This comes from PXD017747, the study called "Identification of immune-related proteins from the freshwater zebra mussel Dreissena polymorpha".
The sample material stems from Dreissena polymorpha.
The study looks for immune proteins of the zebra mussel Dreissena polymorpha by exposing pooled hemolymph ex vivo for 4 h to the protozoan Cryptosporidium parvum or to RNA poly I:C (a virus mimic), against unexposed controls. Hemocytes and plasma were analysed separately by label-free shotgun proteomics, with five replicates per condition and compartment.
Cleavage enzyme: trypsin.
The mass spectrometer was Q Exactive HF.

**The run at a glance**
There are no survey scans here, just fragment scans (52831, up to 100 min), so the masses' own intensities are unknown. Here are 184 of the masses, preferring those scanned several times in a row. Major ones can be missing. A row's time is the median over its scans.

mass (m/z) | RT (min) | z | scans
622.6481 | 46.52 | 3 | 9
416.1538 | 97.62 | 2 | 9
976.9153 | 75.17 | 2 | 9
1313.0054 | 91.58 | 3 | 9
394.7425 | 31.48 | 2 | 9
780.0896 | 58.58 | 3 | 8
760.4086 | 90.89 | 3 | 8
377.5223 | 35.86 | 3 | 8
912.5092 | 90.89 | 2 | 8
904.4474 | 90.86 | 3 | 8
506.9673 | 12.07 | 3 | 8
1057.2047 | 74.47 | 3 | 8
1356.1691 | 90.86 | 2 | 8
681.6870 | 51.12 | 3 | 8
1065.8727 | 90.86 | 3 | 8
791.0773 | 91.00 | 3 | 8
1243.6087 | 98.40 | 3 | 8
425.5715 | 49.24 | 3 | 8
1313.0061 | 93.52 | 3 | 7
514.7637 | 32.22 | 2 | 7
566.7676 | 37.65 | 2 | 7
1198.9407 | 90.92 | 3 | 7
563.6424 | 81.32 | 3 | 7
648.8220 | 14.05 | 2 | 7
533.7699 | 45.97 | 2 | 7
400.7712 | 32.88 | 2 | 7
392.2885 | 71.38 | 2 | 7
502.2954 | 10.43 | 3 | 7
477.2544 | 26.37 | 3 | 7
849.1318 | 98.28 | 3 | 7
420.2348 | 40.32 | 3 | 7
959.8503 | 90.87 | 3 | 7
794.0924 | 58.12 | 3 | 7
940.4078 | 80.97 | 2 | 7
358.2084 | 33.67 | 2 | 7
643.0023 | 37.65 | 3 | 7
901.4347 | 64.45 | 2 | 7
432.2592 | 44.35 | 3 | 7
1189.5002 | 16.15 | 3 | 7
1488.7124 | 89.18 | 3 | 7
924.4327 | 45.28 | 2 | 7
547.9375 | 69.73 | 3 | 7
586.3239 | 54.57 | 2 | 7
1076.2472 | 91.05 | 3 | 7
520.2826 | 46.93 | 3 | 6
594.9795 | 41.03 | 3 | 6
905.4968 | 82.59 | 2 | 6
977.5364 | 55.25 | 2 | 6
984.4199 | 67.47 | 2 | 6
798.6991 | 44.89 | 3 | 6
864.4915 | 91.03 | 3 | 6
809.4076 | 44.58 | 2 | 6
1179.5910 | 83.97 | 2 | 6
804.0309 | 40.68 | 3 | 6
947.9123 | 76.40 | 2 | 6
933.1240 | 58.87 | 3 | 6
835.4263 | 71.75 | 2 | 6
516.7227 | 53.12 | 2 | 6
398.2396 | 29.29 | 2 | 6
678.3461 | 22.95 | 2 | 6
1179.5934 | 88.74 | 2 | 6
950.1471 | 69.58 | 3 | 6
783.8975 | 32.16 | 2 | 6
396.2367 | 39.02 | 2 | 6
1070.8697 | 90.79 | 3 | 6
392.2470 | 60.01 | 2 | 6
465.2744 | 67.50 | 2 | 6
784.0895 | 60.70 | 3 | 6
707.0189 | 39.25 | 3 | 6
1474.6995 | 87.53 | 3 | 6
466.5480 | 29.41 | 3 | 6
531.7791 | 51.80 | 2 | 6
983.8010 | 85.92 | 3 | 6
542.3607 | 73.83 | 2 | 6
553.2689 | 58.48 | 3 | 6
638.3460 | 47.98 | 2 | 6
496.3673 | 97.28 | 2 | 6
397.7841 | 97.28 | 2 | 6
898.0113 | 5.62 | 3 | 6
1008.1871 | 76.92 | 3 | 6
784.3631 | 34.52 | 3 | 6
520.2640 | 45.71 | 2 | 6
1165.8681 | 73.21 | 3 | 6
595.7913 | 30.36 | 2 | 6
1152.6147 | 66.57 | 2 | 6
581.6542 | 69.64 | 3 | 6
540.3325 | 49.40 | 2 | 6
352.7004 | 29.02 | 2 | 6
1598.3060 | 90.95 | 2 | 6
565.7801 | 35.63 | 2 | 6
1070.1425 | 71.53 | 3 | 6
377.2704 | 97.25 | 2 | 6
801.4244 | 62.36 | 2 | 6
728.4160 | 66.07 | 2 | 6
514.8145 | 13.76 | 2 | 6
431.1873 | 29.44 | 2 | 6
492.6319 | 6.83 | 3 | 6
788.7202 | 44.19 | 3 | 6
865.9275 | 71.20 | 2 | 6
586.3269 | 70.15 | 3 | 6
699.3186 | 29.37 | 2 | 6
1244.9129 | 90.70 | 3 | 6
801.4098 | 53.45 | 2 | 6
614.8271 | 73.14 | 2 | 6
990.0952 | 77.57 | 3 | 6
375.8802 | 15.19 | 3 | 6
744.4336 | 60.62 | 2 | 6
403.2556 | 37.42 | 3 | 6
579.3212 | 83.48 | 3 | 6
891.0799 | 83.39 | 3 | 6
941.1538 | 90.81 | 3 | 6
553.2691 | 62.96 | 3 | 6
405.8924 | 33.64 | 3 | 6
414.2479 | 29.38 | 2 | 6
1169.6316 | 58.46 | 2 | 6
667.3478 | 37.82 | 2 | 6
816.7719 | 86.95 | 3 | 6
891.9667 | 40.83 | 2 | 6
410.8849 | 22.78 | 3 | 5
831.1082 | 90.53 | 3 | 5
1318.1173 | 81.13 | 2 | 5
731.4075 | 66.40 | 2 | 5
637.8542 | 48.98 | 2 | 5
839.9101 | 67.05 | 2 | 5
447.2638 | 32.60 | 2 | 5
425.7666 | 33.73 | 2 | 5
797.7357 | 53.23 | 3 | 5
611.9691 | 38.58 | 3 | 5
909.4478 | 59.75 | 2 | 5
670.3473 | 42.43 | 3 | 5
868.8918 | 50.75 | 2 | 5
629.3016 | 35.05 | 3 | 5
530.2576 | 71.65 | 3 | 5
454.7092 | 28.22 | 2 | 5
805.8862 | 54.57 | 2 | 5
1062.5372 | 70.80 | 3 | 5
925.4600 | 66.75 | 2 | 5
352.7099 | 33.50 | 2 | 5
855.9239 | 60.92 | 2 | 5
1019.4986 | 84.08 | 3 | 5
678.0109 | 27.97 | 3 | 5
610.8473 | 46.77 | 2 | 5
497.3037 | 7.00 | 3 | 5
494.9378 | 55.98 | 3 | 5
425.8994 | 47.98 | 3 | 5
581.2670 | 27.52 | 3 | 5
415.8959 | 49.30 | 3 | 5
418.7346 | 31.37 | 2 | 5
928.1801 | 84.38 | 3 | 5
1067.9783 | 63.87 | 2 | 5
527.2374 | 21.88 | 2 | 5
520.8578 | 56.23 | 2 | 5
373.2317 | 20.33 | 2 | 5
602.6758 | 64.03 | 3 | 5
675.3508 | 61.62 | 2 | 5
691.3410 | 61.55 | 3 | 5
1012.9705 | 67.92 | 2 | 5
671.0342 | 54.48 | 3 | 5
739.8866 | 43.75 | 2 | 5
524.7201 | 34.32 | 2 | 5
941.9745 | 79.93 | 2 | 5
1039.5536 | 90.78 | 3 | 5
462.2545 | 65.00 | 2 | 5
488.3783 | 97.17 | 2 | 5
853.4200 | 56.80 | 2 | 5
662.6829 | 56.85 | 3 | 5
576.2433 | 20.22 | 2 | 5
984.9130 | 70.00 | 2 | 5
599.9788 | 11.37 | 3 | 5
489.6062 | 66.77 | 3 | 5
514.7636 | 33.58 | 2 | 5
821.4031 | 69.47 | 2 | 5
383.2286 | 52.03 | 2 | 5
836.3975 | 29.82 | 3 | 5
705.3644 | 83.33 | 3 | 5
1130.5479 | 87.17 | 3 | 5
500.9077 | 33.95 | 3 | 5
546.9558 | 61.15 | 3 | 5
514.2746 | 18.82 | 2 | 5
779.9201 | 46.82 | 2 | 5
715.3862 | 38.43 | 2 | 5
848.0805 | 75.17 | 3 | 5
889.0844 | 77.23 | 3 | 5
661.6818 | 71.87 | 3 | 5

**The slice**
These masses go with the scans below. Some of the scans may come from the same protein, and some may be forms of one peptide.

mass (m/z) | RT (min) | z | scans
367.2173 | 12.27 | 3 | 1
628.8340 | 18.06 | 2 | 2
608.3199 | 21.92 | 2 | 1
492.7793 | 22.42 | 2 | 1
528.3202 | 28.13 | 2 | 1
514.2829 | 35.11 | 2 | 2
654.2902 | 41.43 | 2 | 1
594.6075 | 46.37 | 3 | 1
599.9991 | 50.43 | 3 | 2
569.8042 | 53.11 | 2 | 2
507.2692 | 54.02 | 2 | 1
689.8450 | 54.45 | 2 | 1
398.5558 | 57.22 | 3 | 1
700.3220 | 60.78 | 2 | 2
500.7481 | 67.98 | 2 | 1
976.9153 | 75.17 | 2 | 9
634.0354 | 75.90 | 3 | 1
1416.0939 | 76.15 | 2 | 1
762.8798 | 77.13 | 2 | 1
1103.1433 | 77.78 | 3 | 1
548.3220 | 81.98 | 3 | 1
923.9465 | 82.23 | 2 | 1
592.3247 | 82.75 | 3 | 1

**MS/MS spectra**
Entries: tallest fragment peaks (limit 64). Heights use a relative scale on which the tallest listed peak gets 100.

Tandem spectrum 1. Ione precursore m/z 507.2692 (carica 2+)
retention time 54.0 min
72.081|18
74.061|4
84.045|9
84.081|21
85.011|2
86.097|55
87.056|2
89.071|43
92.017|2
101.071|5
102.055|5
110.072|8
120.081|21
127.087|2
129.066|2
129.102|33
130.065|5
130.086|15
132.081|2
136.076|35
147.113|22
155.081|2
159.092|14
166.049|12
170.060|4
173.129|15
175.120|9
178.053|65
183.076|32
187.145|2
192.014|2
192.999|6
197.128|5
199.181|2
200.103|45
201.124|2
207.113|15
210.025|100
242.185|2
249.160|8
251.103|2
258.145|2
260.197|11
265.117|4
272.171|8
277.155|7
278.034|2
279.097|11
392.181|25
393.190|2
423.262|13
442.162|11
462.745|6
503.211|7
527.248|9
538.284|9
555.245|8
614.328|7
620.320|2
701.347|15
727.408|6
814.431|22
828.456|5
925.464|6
Labelled peaks: immonium L/I at 86.097; b2 at 200.103; immonium Y at 136.076; y1-H2O at 129.102; b2-NH3 at 183.076; LYD internal at 392.181; y6 at 814.431; y1 at 147.113; immonium K-NH3 at 84.081; y1-NH3 at 130.086; y5 at 701.347; y3 at 423.262; y2 at 260.197; YDY internal at 442.162; y4 at 538.284; immonium Q-NH3 at 84.045; LYDY internal at 555.245; y7-H2O++ at 462.745; y7-NH3 at 925.464; immonium Q at 101.071; y2-H2O at 242.185
Match: AQLYDYIK
Probability correct: 99%
From: Nucleolar protein 58 (DPMN_188045, A0A9D4DT63)

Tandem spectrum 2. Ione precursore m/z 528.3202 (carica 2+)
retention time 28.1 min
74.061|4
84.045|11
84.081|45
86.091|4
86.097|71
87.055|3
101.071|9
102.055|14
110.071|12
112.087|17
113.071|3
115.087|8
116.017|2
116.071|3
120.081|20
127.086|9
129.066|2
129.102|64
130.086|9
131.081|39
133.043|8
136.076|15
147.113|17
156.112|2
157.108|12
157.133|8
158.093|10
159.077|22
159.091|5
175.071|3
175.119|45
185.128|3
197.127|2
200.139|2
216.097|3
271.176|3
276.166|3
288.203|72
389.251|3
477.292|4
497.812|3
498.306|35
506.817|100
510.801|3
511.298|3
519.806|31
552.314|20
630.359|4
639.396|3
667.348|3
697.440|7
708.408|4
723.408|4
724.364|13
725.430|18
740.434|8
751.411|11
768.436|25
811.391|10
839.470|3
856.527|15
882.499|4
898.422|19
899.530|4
Labelled peaks: y2 at 288.203; immonium L/I at 86.097; y1 at 175.119; parent-NH3++ at 519.806; b6 at 768.436; immonium R-NH3 at 112.087; immonium E at 102.055; y1-H2O at 157.108; immonium E-H2O at 84.045; b6-NH3 at 751.411; y1-NH3 at 158.093; immonium T at 74.061; y7 at 899.530; y7-NH3 at 882.499; y2-NH3 at 271.176; b5 at 639.396
Match: RPK(+43.01)TLELR
Probability correct: 90%
From: Large ribosomal subunit protein uL23 N-terminal domain-containing protein (DPMN_178957, A0A9D4EG16)

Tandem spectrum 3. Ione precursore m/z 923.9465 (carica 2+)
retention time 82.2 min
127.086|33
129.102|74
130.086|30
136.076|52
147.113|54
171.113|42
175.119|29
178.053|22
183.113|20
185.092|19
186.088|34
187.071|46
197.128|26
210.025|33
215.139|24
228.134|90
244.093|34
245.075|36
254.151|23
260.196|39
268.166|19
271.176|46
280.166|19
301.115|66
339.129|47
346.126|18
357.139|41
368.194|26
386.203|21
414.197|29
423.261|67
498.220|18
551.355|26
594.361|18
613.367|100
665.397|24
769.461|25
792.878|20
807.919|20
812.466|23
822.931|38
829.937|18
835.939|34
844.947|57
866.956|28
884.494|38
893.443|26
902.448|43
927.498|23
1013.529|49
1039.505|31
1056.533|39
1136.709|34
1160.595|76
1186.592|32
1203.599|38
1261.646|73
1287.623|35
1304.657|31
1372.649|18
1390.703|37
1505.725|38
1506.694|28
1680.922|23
Labelled peaks: b3 at 228.134; y1-H2O at 129.102; y3 at 423.261; GGAD internal at 301.115; y1 at 147.113; immonium Y at 136.076; b2 at 171.113; y8 at 1056.533; y2 at 260.196; y9 at 1203.599; y10-NH3 at 1287.623; GGA internal at 186.088; GAD internal at 244.093; y8-NH3 at 1039.505; y10 at 1304.657; y1-NH3 at 130.086; b5 at 414.197; y5 at 665.397; y7 at 927.498; y6 at 812.466; a5 at 386.203; y4 at 594.361; DET internal at 346.126
Match: IGGADETFEDFAK(+43.01)YLK
Probability correct: 90%
From: ADF-H domain-containing protein (DPMN_093834, A0A9D4R1D6)

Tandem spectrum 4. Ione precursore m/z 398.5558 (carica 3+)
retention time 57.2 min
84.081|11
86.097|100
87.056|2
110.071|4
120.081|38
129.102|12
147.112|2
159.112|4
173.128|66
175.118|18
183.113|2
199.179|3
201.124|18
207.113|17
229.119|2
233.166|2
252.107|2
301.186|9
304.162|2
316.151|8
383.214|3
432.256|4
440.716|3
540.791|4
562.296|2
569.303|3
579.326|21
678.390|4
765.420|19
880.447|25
Labelled peaks: immonium L/I at 86.097; a2 at 173.128; immonium F at 120.081; y7 at 880.447; y4 at 579.326; y6 at 765.420; y1 at 175.118; b2 at 201.124; immonium K-NH3 at 84.081; SLD internal at 316.151; y5 at 678.390; y9++ at 540.791; y3 at 432.256; y6++ at 383.214; b2-H2O at 183.113; LD internal at 229.119; y4-NH3 at 562.296; y2 at 304.162
Match: ISLDSVFKER
Probability correct: 99%
From: Band 7 domain-containing protein (DPMN_116482, A0A9D4KNN3)

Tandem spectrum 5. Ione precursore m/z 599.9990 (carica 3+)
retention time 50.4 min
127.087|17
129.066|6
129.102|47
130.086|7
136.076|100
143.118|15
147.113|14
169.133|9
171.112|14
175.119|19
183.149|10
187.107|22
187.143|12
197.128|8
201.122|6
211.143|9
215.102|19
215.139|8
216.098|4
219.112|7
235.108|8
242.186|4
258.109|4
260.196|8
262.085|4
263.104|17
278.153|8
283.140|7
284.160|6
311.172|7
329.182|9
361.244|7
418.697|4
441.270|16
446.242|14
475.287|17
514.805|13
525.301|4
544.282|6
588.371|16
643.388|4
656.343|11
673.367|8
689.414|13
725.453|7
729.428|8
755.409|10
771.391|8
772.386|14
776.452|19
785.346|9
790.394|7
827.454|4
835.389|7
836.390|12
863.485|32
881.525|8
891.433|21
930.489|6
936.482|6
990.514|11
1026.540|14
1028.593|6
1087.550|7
Labelled peaks: immonium Y at 136.076; y1-H2O at 129.102; y8 at 863.485; y7 at 776.452; y4 at 475.287; y5 at 588.371; y9 at 1026.540; y1 at 147.113; y6 at 689.414; b5-NH3 at 656.343; b6-NH3 at 755.409; TLN internal at 329.182; b5 at 673.367; y2 at 260.196; y3 at 361.244; TLN-H2O internal at 311.172; y1-NH3 at 130.086; b4-NH3 at 525.301; b2 at 242.186
Match: IKEK(+43.01)MVYSSTLNTLK
Probability correct: 70%
Other candidates: IK(+43.01)EKMVYSSTLNTLK - 15%
From: ADF-H domain-containing protein (DPMN_093834, A0A9D4R1D6)

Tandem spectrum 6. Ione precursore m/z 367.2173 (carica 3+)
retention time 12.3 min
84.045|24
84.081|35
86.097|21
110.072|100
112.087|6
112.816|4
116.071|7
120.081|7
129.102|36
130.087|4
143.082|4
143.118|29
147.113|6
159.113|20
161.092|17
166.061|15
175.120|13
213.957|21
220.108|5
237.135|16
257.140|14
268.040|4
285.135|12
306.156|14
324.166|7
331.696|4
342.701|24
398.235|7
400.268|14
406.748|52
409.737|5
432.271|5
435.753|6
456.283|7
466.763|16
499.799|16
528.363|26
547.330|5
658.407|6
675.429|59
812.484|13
Labelled peaks: immonium H at 110.072; y5 at 675.429; y6++ at 406.748; y1-H2O at 129.102; immonium K-NH3 at 84.081; y4 at 528.363; a2 at 161.092; y8++ at 499.799; VH internal at 237.135; SVH-H2O internal at 306.156; HF-CO internal at 257.140; y3 at 400.268; y6 at 812.484; HF internal at 285.135; y6-NH3++ at 398.235; y7++ at 456.283; SVH internal at 324.166; immonium F at 120.081; immonium R-NH3 at 112.087; y5-NH3 at 658.407; y1 at 147.113; FKR internal at 432.271; y1-NH3 at 130.087
Match: TSVHFKRPK
Probability correct: 99%
From: Large ribosomal subunit protein uL23 N-terminal domain-containing protein (DPMN_178957, A0A9D4EG16)

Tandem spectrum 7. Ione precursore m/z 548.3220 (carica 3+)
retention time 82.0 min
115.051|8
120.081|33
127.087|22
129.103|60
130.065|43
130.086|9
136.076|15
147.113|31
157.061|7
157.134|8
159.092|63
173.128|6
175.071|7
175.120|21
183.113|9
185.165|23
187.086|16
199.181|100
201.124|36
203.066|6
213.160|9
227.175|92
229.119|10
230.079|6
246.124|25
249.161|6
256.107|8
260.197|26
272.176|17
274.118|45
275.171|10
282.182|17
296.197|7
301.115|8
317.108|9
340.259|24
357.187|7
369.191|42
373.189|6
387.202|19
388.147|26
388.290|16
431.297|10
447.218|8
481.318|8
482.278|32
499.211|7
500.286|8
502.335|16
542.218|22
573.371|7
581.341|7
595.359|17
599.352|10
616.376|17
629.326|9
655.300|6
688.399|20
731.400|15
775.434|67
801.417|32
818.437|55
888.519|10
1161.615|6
Labelled peaks: a2 at 199.181; b2 at 227.175; immonium W at 159.092; y1-H2O at 129.103; y7 at 818.437; SWI-H2O internal at 369.191; y7-NH3 at 801.417; y1 at 147.113; y2 at 260.197; SDNA internal at 388.147; b3 at 340.259; SWI internal at 387.202; y5 at 616.376; y4 at 502.335; y6 at 731.400; y3 at 431.297; y5-NH3 at 599.352; SDN internal at 317.108; y1-NH3 at 130.086; DNA internal at 301.115; NAK(+43.01) internal at 357.187; VSW internal at 373.189
Match: LLLVSWISDNAK(+43.01)IK
Probability correct: 90%
From: ADF-H domain-containing protein (DPMN_093834, A0A9D4R1D6)

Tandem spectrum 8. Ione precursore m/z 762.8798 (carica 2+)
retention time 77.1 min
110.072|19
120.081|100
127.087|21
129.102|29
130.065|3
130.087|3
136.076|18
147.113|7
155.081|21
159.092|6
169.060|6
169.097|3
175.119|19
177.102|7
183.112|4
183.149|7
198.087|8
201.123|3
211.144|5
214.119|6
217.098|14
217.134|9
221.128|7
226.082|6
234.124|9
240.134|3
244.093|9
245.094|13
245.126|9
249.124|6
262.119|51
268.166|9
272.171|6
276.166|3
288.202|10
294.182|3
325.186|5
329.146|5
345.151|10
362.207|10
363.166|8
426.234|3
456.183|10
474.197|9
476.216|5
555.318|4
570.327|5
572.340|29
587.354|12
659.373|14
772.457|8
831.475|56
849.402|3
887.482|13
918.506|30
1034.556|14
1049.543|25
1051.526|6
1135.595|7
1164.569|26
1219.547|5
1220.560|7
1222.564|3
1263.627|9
Labelled peaks: immonium F at 120.081; y7 at 831.475; b2 at 262.119; y8 at 918.506; y10 at 1164.569; y9 at 1049.543; y1 at 175.119; b2-NH3 at 245.094; y5 at 587.354; y11 at 1263.627; PF internal at 245.126; PF-CO internal at 217.134; a2 at 234.124; NV internal at 214.119; b4 at 476.216; NVD internal at 329.146; y5-NH3 at 570.327; y2 at 276.166
Match: FNVDMSPFPTITR
Probability correct: 75%

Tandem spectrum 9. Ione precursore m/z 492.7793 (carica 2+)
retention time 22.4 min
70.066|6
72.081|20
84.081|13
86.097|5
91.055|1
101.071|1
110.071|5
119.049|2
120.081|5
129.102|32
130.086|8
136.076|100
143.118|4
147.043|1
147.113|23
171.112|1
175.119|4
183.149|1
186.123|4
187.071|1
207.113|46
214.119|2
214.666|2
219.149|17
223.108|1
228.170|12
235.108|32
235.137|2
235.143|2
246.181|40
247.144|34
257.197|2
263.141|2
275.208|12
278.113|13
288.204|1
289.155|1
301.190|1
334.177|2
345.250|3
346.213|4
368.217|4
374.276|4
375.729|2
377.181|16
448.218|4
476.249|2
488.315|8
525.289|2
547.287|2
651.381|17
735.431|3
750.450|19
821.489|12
Labelled peaks: immonium Y at 136.076; a2 at 207.113; b2 at 235.108; y1-H2O at 129.102; y1 at 147.113; immonium V at 72.081; y6 at 750.450; y5 at 651.381; VYN internal at 377.181; immonium K-NH3 at 84.081; YN internal at 278.113; y2 at 275.208; VK internal at 228.170; y7 at 821.489; y1-NH3 at 130.086; y4 at 488.315; AVYN internal at 448.218; NV-CO internal at 186.123; y3 at 374.276; AV-CO internal at 143.118; b3 at 334.177; VY internal at 263.141; NV internal at 214.119; VY-CO internal at 235.143; y2-H2O at 257.197; VYNV internal at 476.249; y6++ at 375.729; AV internal at 171.112
Match: YAVYNVKK
Probability correct: 99%
From: ADF-H domain-containing protein (DPMN_093834, A0A9D4R1D6)

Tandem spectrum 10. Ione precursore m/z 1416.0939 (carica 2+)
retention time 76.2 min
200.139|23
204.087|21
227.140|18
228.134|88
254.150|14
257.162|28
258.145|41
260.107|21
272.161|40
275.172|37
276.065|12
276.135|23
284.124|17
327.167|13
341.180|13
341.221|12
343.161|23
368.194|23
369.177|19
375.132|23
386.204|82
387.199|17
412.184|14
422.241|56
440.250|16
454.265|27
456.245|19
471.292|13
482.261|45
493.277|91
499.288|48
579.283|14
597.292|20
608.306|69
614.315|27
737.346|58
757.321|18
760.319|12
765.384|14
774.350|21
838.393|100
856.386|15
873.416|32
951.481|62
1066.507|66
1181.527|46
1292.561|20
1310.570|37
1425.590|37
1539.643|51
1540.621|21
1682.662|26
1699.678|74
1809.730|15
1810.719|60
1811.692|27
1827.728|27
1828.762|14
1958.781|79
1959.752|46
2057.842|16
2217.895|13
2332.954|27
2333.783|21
Labelled peaks: y7 at 838.393; y4 at 493.277; LN internal at 228.134; b4 at 386.204; y16 at 1958.781; y14 at 1699.678; y5 at 608.306; y9 at 1066.507; y8 at 951.481; y15-NH3 at 1810.719; y6 at 737.346; y3 at 422.241; y13 at 1539.643; b5 at 499.288; y10 at 1181.527; b5-NH3 at 482.261; y2-NH3 at 258.145; b3 at 272.161; y12 at 1425.590; y2 at 275.172; y11 at 1310.570; b8 at 873.416; y2-H2O at 257.162; b6 at 614.315; y15 at 1827.728; y14-NH3 at 1682.662; FQ internal at 276.135; b4-H2O at 368.194; NID internal at 343.161; LN-CO internal at 200.139; DC(+57.02)V internal at 375.132; b7 at 774.350; C(+57.02)V internal at 260.107; b6-NH3 at 597.292; b4-NH3 at 369.177; LNID internal at 456.245; b7-NH3 at 757.321; y17 at 2057.842; b8-NH3 at 856.386; y15-H2O at 1809.730; b3-H2O at 254.150; y18 at 2217.895; a5 at 471.292; DC(+57.02) internal at 276.065; LNI internal at 341.221
Match: SALNIDC(+57.02)VMQC(+57.02)NDEDDLTEDAFQK
Probability correct: 99%
From: ADF-H domain-containing protein (DPMN_093834, A0A9D4R1D6)

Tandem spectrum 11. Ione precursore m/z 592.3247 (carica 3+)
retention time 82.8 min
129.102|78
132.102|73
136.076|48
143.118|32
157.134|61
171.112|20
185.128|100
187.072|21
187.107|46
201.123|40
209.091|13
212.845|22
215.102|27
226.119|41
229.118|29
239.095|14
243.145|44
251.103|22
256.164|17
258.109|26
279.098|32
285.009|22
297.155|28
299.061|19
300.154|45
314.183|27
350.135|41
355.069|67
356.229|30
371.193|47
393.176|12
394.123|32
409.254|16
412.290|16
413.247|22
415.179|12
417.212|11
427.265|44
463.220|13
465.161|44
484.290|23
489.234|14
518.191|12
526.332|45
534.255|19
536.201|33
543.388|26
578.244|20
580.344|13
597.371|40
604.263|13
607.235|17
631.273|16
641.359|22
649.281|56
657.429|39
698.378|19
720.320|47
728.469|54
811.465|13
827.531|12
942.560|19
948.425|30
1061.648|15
Labelled peaks: b2 at 185.128; y1 at 132.102; a2 at 157.134; b6 at 649.281; y7 at 728.469; immonium Y at 136.076; b4 at 371.193; b7 at 720.320; DAL internal at 300.154; ADYD internal at 465.161; ANKI internal at 427.265; ADY internal at 350.135; y6 at 657.429; DYD internal at 394.123; b9 at 948.425; NKI internal at 356.229; ANK internal at 314.183; AAD internal at 258.109; y5 at 543.388; VANK internal at 413.247; y9 at 942.560; b5 at 534.255; b3 at 256.164; KIGI internal at 412.290; b6-H2O at 631.273; YDAL internal at 463.220; DALD internal at 415.179; y8 at 827.531
Match: LAADYDALDVANKIGII
Probability correct: 99%
From: Large ribosomal subunit protein uL23 N-terminal domain-containing protein (DPMN_178957, A0A9D4EG16)

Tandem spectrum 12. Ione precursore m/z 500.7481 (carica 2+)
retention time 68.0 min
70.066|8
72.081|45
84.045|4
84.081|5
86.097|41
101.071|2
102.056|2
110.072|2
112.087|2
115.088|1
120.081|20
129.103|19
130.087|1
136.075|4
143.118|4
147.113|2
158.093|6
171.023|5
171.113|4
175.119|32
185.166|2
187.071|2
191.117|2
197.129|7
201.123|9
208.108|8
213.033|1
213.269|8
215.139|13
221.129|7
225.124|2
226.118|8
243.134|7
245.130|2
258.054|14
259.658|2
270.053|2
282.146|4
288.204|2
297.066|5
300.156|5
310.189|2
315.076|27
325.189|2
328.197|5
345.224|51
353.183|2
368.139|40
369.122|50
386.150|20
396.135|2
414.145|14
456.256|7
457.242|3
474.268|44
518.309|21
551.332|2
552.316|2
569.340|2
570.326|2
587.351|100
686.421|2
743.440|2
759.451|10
Labelled peaks: -
Match: not identified

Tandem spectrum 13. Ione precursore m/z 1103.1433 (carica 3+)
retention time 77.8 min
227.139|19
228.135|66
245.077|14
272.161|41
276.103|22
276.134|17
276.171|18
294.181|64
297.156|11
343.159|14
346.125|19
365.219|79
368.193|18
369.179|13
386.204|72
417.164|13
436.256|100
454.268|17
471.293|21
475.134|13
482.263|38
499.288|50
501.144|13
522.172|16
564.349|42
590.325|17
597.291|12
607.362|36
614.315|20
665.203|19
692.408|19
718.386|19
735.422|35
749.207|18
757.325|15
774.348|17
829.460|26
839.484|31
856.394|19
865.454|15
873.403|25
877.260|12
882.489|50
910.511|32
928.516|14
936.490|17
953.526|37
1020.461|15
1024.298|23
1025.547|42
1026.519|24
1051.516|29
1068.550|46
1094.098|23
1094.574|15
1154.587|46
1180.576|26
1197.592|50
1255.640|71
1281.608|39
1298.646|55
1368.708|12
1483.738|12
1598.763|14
Labelled peaks: -
Match: none found

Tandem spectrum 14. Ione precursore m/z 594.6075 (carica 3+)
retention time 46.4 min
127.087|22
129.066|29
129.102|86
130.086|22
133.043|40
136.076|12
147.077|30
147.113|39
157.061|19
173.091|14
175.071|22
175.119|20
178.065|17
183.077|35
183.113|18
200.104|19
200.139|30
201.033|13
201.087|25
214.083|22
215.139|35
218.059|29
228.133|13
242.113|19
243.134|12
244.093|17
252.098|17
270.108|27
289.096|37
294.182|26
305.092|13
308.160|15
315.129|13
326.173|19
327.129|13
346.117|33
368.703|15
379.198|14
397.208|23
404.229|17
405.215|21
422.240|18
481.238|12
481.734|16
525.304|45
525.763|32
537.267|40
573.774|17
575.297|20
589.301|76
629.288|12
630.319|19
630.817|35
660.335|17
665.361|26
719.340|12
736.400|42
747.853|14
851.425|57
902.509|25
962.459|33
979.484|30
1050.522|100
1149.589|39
Labelled peaks: y9 at 1050.522; y1-H2O at 129.102; y7 at 851.425; y6 at 736.400; y4 at 537.267; immonium C(cam) at 133.043; y1 at 147.113; y10 at 1149.589; C(+57.02)Q internal at 289.096; b2-H2O at 183.077; y11-NH3++ at 630.817; GC(+57.02)Q internal at 346.117; y8-NH3 at 962.459; y9++ at 525.763; SS-CO internal at 147.077; AK internal at 200.139; y8 at 979.484; GC(+57.02) internal at 218.059; b3-H2O at 270.108; y2 at 294.182; y5 at 665.361; b2 at 201.087; y1-NH3 at 130.086; SS internal at 175.071; y3-NH3 at 405.215; y10++ at 575.297; y11-H2O++ at 630.319; SS-H2O internal at 157.061; AQ internal at 200.104; y3 at 422.240; QD internal at 244.093; y3-H2O at 404.229; y8-NH3++ at 481.734; y6++ at 368.703; y13++ at 747.853; a2 at 173.091; AQD internal at 315.129; SGC(+57.02) internal at 305.092; QV internal at 228.133; b4-H2O at 327.129; y12++ at 719.340; y8-H2O++ at 481.238
Match: (+42.01)-ASSGC(+57.02)QVAQDAKDQFK
Probability correct: 99%
From: ADF-H domain-containing protein (DPMN_093834, A0A9D4R1D6)

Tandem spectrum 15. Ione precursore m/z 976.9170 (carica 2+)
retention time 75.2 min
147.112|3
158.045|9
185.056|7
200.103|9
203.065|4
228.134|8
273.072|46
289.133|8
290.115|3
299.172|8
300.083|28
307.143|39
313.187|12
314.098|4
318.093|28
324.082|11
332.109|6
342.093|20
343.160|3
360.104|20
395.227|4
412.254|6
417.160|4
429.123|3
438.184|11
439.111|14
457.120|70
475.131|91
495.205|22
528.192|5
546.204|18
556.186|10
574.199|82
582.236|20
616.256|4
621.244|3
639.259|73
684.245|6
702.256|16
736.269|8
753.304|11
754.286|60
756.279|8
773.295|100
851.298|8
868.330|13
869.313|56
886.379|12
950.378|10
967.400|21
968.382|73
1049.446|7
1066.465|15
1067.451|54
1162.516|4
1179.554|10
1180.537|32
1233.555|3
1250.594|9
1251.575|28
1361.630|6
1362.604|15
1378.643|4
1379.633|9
Labelled peaks: y6 at 639.259; y2 at 307.143; b3-H2O at 300.083; b3 at 318.093; y4 at 495.205; y9 at 967.400; y5 at 582.236; y10 at 1066.465; y8 at 868.330; y7 at 753.304; y3 at 438.184; y11 at 1179.554; y9-NH3 at 950.378; y8-NH3 at 851.298; b7-H2O at 756.279; y2-H2O at 289.133; y7-NH3 at 736.269; y10-NH3 at 1049.446; y11-NH3 at 1162.516; a2 at 203.065; y2-NH3 at 290.115; y1 at 147.112; y6-H2O at 621.244
Match: DDSDFPPIVVDNGSGMC(+57.02)K
Probability correct: 75%

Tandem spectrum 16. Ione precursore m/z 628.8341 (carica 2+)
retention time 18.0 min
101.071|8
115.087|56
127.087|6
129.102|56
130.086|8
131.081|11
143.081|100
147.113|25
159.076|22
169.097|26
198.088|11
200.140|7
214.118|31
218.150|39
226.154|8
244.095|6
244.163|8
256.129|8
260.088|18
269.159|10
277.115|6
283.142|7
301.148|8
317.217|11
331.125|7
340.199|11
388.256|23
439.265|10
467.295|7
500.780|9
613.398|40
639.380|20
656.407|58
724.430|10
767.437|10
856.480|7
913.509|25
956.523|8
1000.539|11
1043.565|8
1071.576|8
Labelled peaks: b2 at 143.081; y6 at 656.407; a2 at 115.087; y1-H2O at 129.102; y2 at 218.150; b3 at 214.118; y1 at 147.113; y4 at 388.256; AS internal at 159.076; y6-NH3 at 639.380; SGD internal at 260.088; PK(+43.01)A internal at 340.199; y3 at 317.217; AS-CO internal at 131.081; y7-NH3 at 767.437; PK(+43.01) internal at 269.159; PK(+43.01)AV internal at 439.265; y1-NH3 at 130.086; immonium Q at 101.071; y9 at 956.523; b4 at 301.148; y2-H2O at 200.140; b4-H2O at 283.142; ASGD internal at 331.125; DQ internal at 244.095
Match: AAASGDQPK(+43.01)AVAK
Probability correct: 90%
From: Large ribosomal subunit protein uL23 N-terminal domain-containing protein (DPMN_178957, A0A9D4EG16)

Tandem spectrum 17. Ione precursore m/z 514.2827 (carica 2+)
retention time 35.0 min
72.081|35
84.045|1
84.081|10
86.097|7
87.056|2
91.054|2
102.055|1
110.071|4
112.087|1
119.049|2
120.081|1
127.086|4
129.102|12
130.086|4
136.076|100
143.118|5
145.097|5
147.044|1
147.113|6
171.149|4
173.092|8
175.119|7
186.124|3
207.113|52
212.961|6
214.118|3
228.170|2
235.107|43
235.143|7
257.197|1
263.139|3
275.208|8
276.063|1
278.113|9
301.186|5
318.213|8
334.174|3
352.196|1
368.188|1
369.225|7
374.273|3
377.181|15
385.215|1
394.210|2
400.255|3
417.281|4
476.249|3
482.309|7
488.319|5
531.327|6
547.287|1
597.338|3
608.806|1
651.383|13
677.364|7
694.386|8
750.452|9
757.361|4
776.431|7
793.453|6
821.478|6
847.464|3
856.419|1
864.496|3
Against scan 9, this peptide measures about 43.01 Da heavier. The peaks in common include that scan's b2, b3 and y1. Shifted by that mass: scan 9's y2 to 318.213, y3 to 417.281, y4 to 531.327, y5 to 694.386, y6 to 793.453.
Labelled peaks: immonium Y at 136.076; a2 at 207.113; b2 at 235.107; immonium V at 72.081; VYN internal at 377.181; y1-H2O at 129.102; immonium K-NH3 at 84.081; YN internal at 278.113; y2 at 318.213; y5 at 694.386; y5-NH3 at 677.364; VY-CO internal at 235.143; y6-NH3 at 776.431; y1 at 147.113; y4 at 531.327; y6 at 793.453; y2-NH3 at 301.186; y3 at 417.281; y1-NH3 at 130.086; b3 at 334.174; NV-CO internal at 186.124; VY internal at 263.139; VYNV internal at 476.249; NV internal at 214.118; y7 at 864.496; y3-NH3 at 400.255; y7-NH3 at 847.464; immonium N at 87.056
Match: YAVYNVK(+43.01)K
Probability correct: 90%
From: ADF-H domain-containing protein (DPMN_093834, A0A9D4R1D6)

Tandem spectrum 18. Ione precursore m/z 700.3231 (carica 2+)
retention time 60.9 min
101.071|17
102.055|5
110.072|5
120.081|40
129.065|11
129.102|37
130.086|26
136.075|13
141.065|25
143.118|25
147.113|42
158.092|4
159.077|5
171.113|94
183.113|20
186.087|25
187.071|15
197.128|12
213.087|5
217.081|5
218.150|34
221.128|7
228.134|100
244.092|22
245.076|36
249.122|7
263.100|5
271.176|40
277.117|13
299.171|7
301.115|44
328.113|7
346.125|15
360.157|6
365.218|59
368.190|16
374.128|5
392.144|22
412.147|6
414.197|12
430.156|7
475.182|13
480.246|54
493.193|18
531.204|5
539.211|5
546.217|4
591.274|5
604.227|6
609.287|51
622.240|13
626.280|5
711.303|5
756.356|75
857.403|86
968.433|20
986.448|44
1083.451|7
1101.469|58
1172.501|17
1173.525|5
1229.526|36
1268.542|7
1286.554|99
Compared with scan 3, the neutral mass is about 447.25 Da lighter. Recurring here: that scan's b2, b3, b5 and y1. Shifted by that mass: that scan's y5 to 218.150 (y2 here), y6 to 365.218 (y3 here), y7 to 480.246 (y4 here), y8 to 609.287 (y5 here), y9 to 756.356 (y6 here).
Labelled peaks: b3 at 228.134; y12 at 1286.554; b2 at 171.113; y7 at 857.403; y6 at 756.356; y3 at 365.218; y9 at 1101.469; y4 at 480.246; y5 at 609.287; GGAD internal at 301.115; y8 at 986.448; y1 at 147.113; a4 at 271.176; immonium F at 120.081; y1-H2O at 129.102; DE internal at 245.076; y11 at 1229.526; y2 at 218.150; y1-NH3 at 130.086; a2 at 143.118; GGA internal at 186.087; FED internal at 392.144; GAD internal at 244.092; y8-H2O at 968.433; DETF internal at 493.193; GA-CO internal at 101.071; y10 at 1172.501; AD internal at 187.071; DET internal at 346.125; FE internal at 277.117; b5 at 414.197; GA internal at 129.065; b4 at 299.171; y12-H2O at 1268.542; TF internal at 249.122; TF-CO internal at 221.128; DET-H2O internal at 328.113; DE-CO internal at 217.081; immonium E at 102.055; FEDF internal at 539.211; AD-CO internal at 159.077; b7-H2O at 626.280; y5-H2O at 591.274
Match: IGGADETFEDFAK
Probability correct: 99%
From: ADF-H domain-containing protein (DPMN_093834, A0A9D4R1D6)

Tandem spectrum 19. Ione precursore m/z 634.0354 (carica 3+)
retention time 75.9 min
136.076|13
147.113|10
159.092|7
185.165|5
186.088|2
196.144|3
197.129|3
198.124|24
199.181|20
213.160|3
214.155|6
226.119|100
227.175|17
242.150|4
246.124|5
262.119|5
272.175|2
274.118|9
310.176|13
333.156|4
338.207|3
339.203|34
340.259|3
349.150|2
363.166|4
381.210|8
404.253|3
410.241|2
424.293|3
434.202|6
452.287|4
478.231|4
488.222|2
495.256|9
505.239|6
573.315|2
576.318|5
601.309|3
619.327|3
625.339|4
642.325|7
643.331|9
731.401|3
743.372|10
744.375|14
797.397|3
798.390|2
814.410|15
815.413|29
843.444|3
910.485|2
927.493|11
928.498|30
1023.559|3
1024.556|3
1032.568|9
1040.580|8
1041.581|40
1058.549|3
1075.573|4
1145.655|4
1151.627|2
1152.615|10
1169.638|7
Labelled peaks: a2 at 199.181; b2 at 227.175; y1 at 147.113; immonium W at 159.092; y9 at 1075.573; y9-NH3 at 1058.549; y3 at 404.253; b3 at 340.259
Match: LLLVSWISDNAK(+43.01)IKEK
Probability correct: 30%
Other candidates: LLLVSWISDNAKIK(+43.01)EK - 5%
From: ADF-H domain-containing protein (DPMN_093834, A0A9D4R1D6), if the peptide is right

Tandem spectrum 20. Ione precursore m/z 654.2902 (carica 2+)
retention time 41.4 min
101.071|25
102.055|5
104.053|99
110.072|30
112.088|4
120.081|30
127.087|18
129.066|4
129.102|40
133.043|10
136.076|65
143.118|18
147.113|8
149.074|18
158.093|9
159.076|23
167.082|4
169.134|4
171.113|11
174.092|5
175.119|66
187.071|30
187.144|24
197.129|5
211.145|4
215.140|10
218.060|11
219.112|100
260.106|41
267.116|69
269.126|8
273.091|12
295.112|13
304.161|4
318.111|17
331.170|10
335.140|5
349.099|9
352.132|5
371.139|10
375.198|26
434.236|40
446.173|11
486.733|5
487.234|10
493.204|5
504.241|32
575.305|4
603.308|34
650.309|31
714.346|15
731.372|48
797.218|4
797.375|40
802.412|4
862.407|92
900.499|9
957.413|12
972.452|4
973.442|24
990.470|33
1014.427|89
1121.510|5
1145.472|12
Labelled peaks: immonium M at 104.053; y7 at 862.407; y1 at 175.119; y6 at 731.372; y5 at 603.308; y8 at 990.470; y4 at 504.241; b2 at 187.071; y3 at 375.198; immonium Q at 101.071; y8-NH3 at 973.442; a2 at 159.076; b3 at 318.111; y6-NH3 at 714.346; b4 at 446.173; QMQV internal at 487.234; y1-NH3 at 158.093; immonium E at 102.055; y9 at 1121.510; y8-H2O++ at 486.733; y8-H2O at 972.452; immonium R-NH3 at 112.088; y2 at 304.161
Match: DAMQMQVEAER
Probability correct: 99%
From: Band 7 domain-containing protein (DPMN_116482, A0A9D4KNN3)

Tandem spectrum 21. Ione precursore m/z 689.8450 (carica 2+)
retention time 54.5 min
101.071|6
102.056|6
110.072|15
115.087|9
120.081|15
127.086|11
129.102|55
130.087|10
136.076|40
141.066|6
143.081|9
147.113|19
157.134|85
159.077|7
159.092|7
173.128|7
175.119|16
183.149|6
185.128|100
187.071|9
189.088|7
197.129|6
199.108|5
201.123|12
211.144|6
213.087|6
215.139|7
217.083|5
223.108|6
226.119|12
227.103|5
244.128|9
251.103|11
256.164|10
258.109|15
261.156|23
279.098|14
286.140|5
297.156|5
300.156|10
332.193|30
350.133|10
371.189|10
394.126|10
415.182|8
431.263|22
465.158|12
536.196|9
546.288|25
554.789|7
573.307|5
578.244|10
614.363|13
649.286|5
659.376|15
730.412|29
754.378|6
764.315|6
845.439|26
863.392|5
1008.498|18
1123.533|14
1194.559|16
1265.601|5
Against scan 11, this peptide measures about 396.28 Da lighter. Recurring here: that scan's b2, b3, b4 and b6. Shifted by that mass: scan 11's y5 to 147.113 (y1 here), y6 to 261.156 (y2 here), y7 to 332.193 (y3 here), y8 to 431.263 (y4 here), y9 to 546.288 (y5 here).
Labelled peaks: b2 at 185.128; a2 at 157.134; y1-H2O at 129.102; immonium Y at 136.076; y3 at 332.193; y7 at 730.412; y8 at 845.439; y5 at 546.288; y2 at 261.156; y4 at 431.263; y1 at 147.113; y9 at 1008.498; y11 at 1194.559; y6 at 659.376; AAD internal at 258.109; y10 at 1123.533; DY internal at 279.098; ADYD internal at 465.158; DY-CO internal at 251.103; DYD internal at 394.126; b3 at 256.164; y1-NH3 at 130.087; ADY internal at 350.133; DAL internal at 300.156; b4 at 371.189; y2-NH3 at 244.128; AA internal at 143.081; AD internal at 187.071; AA-CO internal at 115.087; DALD internal at 415.182; AD-CO internal at 159.077; DVA internal at 286.140; y12 at 1265.601; b6 at 649.286
Match: LAADYDALDVANK
Probability correct: 99%
From: Large ribosomal subunit protein uL23 N-terminal domain-containing protein (DPMN_178957, A0A9D4EG16)

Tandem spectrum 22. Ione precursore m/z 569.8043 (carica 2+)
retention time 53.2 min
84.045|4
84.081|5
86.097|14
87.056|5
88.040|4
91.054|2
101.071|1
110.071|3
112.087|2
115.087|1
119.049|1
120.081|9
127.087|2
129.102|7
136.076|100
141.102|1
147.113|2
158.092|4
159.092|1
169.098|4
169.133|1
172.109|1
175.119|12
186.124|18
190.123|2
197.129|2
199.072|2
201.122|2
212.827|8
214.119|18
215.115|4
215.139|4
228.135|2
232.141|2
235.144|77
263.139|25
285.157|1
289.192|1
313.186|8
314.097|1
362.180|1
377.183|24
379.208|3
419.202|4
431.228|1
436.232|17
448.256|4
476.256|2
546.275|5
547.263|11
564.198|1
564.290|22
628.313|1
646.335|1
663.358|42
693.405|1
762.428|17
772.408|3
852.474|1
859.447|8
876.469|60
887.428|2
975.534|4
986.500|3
Labelled peaks: immonium Y at 136.076; a2 at 235.144; y8 at 876.469; y6 at 663.358; b2 at 263.139; b3 at 377.183; y5 at 564.290; VN-CO internal at 186.124; VN internal at 214.119; y7 at 762.428; y4 at 436.232; y1 at 175.119; y5-NH3 at 547.263; immonium F at 120.081; VNV internal at 313.186; y8-NH3 at 859.447; immonium N at 87.056; y1-NH3 at 158.092; y2-NH3 at 215.115; y9 at 975.534; y4-NH3 at 419.202; a4 at 448.256; immonium Q-NH3 at 84.045; y3 at 379.208; immonium R-NH3 at 112.087; VQ internal at 228.135; b4 at 476.256; y2 at 232.141; immonium Q at 101.071; y6-NH3 at 646.335; VQG internal at 285.157; y3-NH3 at 362.180
Match: YVNVVQGFGR
Probability correct: 99%
From: Ubiquitin-like domain-containing protein (DPMN_088939, A0A9D4KVG1)

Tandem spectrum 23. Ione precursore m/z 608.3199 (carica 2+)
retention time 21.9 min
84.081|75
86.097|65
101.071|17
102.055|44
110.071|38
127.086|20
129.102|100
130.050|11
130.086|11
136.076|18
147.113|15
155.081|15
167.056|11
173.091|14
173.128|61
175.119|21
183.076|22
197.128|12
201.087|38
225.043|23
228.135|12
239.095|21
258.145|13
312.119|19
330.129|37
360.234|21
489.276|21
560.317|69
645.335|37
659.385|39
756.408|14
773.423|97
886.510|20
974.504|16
Labelled peaks: y1-H2O at 129.102; y7 at 773.423; immonium K-NH3 at 84.081; y5 at 560.317; immonium L/I at 86.097; a1 at 102.055; y6 at 659.385; b2 at 201.087; b3 at 330.129; b2-H2O at 183.076; y3 at 360.234; y4 at 489.276; y8 at 886.510; b3-H2O at 312.119; y1 at 147.113; y7-NH3 at 756.408; a2 at 173.091; IN internal at 228.135; y1-NH3 at 130.086
Match: EAEINVAEGRK
Probability correct: 99%
From: Band 7 domain-containing protein (DPMN_116482, A0A9D4KNN3)

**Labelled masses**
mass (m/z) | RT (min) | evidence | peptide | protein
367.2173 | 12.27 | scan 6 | TSVHFKRPK | Large ribosomal subunit protein uL23 N-terminal domain-containing protein (A0A9D4EG16)
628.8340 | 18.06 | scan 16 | AAASGDQPK(+43.01)AVAK | Large ribosomal subunit protein uL23 N-terminal domain-containing protein (A0A9D4EG16)
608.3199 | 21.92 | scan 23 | EAEINVAEGRK | Band 7 domain-containing protein (A0A9D4KNN3)
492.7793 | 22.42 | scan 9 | YAVYNVKK | ADF-H domain-containing protein (A0A9D4R1D6)
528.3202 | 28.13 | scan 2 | RPK(+43.01)TLELR | Large ribosomal subunit protein uL23 N-terminal domain-containing protein (A0A9D4EG16)
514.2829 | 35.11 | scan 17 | YAVYNVK(+43.01)K | ADF-H domain-containing protein (A0A9D4R1D6)
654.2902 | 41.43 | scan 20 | DAMQMQVEAER | Band 7 domain-containing protein (A0A9D4KNN3)
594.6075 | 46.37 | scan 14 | (+42.01)-ASSGC(+57.02)QVAQDAKDQFK | ADF-H domain-containing protein (A0A9D4R1D6)
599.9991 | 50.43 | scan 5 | IKEK(+43.01)MVYSSTLNTLK (site uncertain) | ADF-H domain-containing protein (A0A9D4R1D6)
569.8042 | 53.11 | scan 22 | YVNVVQGFGR | Ubiquitin-like domain-containing protein (A0A9D4KVG1)
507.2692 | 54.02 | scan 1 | AQLYDYIK | Nucleolar protein 58 (A0A9D4DT63)
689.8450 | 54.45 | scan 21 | LAADYDALDVANK | Large ribosomal subunit protein uL23 N-terminal domain-containing protein (A0A9D4EG16)
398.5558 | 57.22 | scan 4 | ISLDSVFKER | Band 7 domain-containing protein (A0A9D4KNN3)
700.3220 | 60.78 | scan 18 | IGGADETFEDFAK | ADF-H domain-containing protein (A0A9D4R1D6)
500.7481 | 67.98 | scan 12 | unlabelled | -
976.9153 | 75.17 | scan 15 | DDSDFPPIVVDNGSGMC(+57.02)K (uncertain) | -
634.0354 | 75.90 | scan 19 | LLLVSWISDNAK(+43.01)IKEK (only a guess) | ADF-H domain-containing protein (A0A9D4R1D6), if the peptide is right
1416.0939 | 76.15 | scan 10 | SALNIDC(+57.02)VMQC(+57.02)NDEDDLTEDAFQK | ADF-H domain-containing protein (A0A9D4R1D6)
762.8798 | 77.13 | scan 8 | FNVDMSPFPTITR (uncertain) | -
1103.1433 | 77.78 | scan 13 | unlabelled | -
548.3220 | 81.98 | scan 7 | LLLVSWISDNAK(+43.01)IK | ADF-H domain-containing protein (A0A9D4R1D6)
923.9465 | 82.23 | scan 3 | IGGADETFEDFAK(+43.01)YLK | ADF-H domain-containing protein (A0A9D4R1D6)
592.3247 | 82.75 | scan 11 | LAADYDALDVANKIGII | Large ribosomal subunit protein uL23 N-terminal domain-containing protein (A0A9D4EG16)

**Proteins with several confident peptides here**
- Scans 2, 6, 11, 16 and 21: 5 peptides of Large ribosomal subunit protein uL23 N-terminal domain-containing protein (DPMN_178957, A0A9D4EG16). These scans cover residues 22-34, 56-69 and 154-170 of its 170 residues.
- Scans 3, 5, 7, 9, 10, 14, 17 and 18: 7 peptides of ADF-H domain-containing protein (DPMN_093834, A0A9D4R1D6). These scans cover residues 2-17, 44-59, 65-72 and 78-128 of its 132 residues. Scan 19 may belong here too.
- Scans 4, 20 and 23: 3 peptides of Band 7 domain-containing protein (DPMN_116482, A0A9D4KNN3). These scans cover residues 137-146, 184-194 and 208-218 of its 373 residues.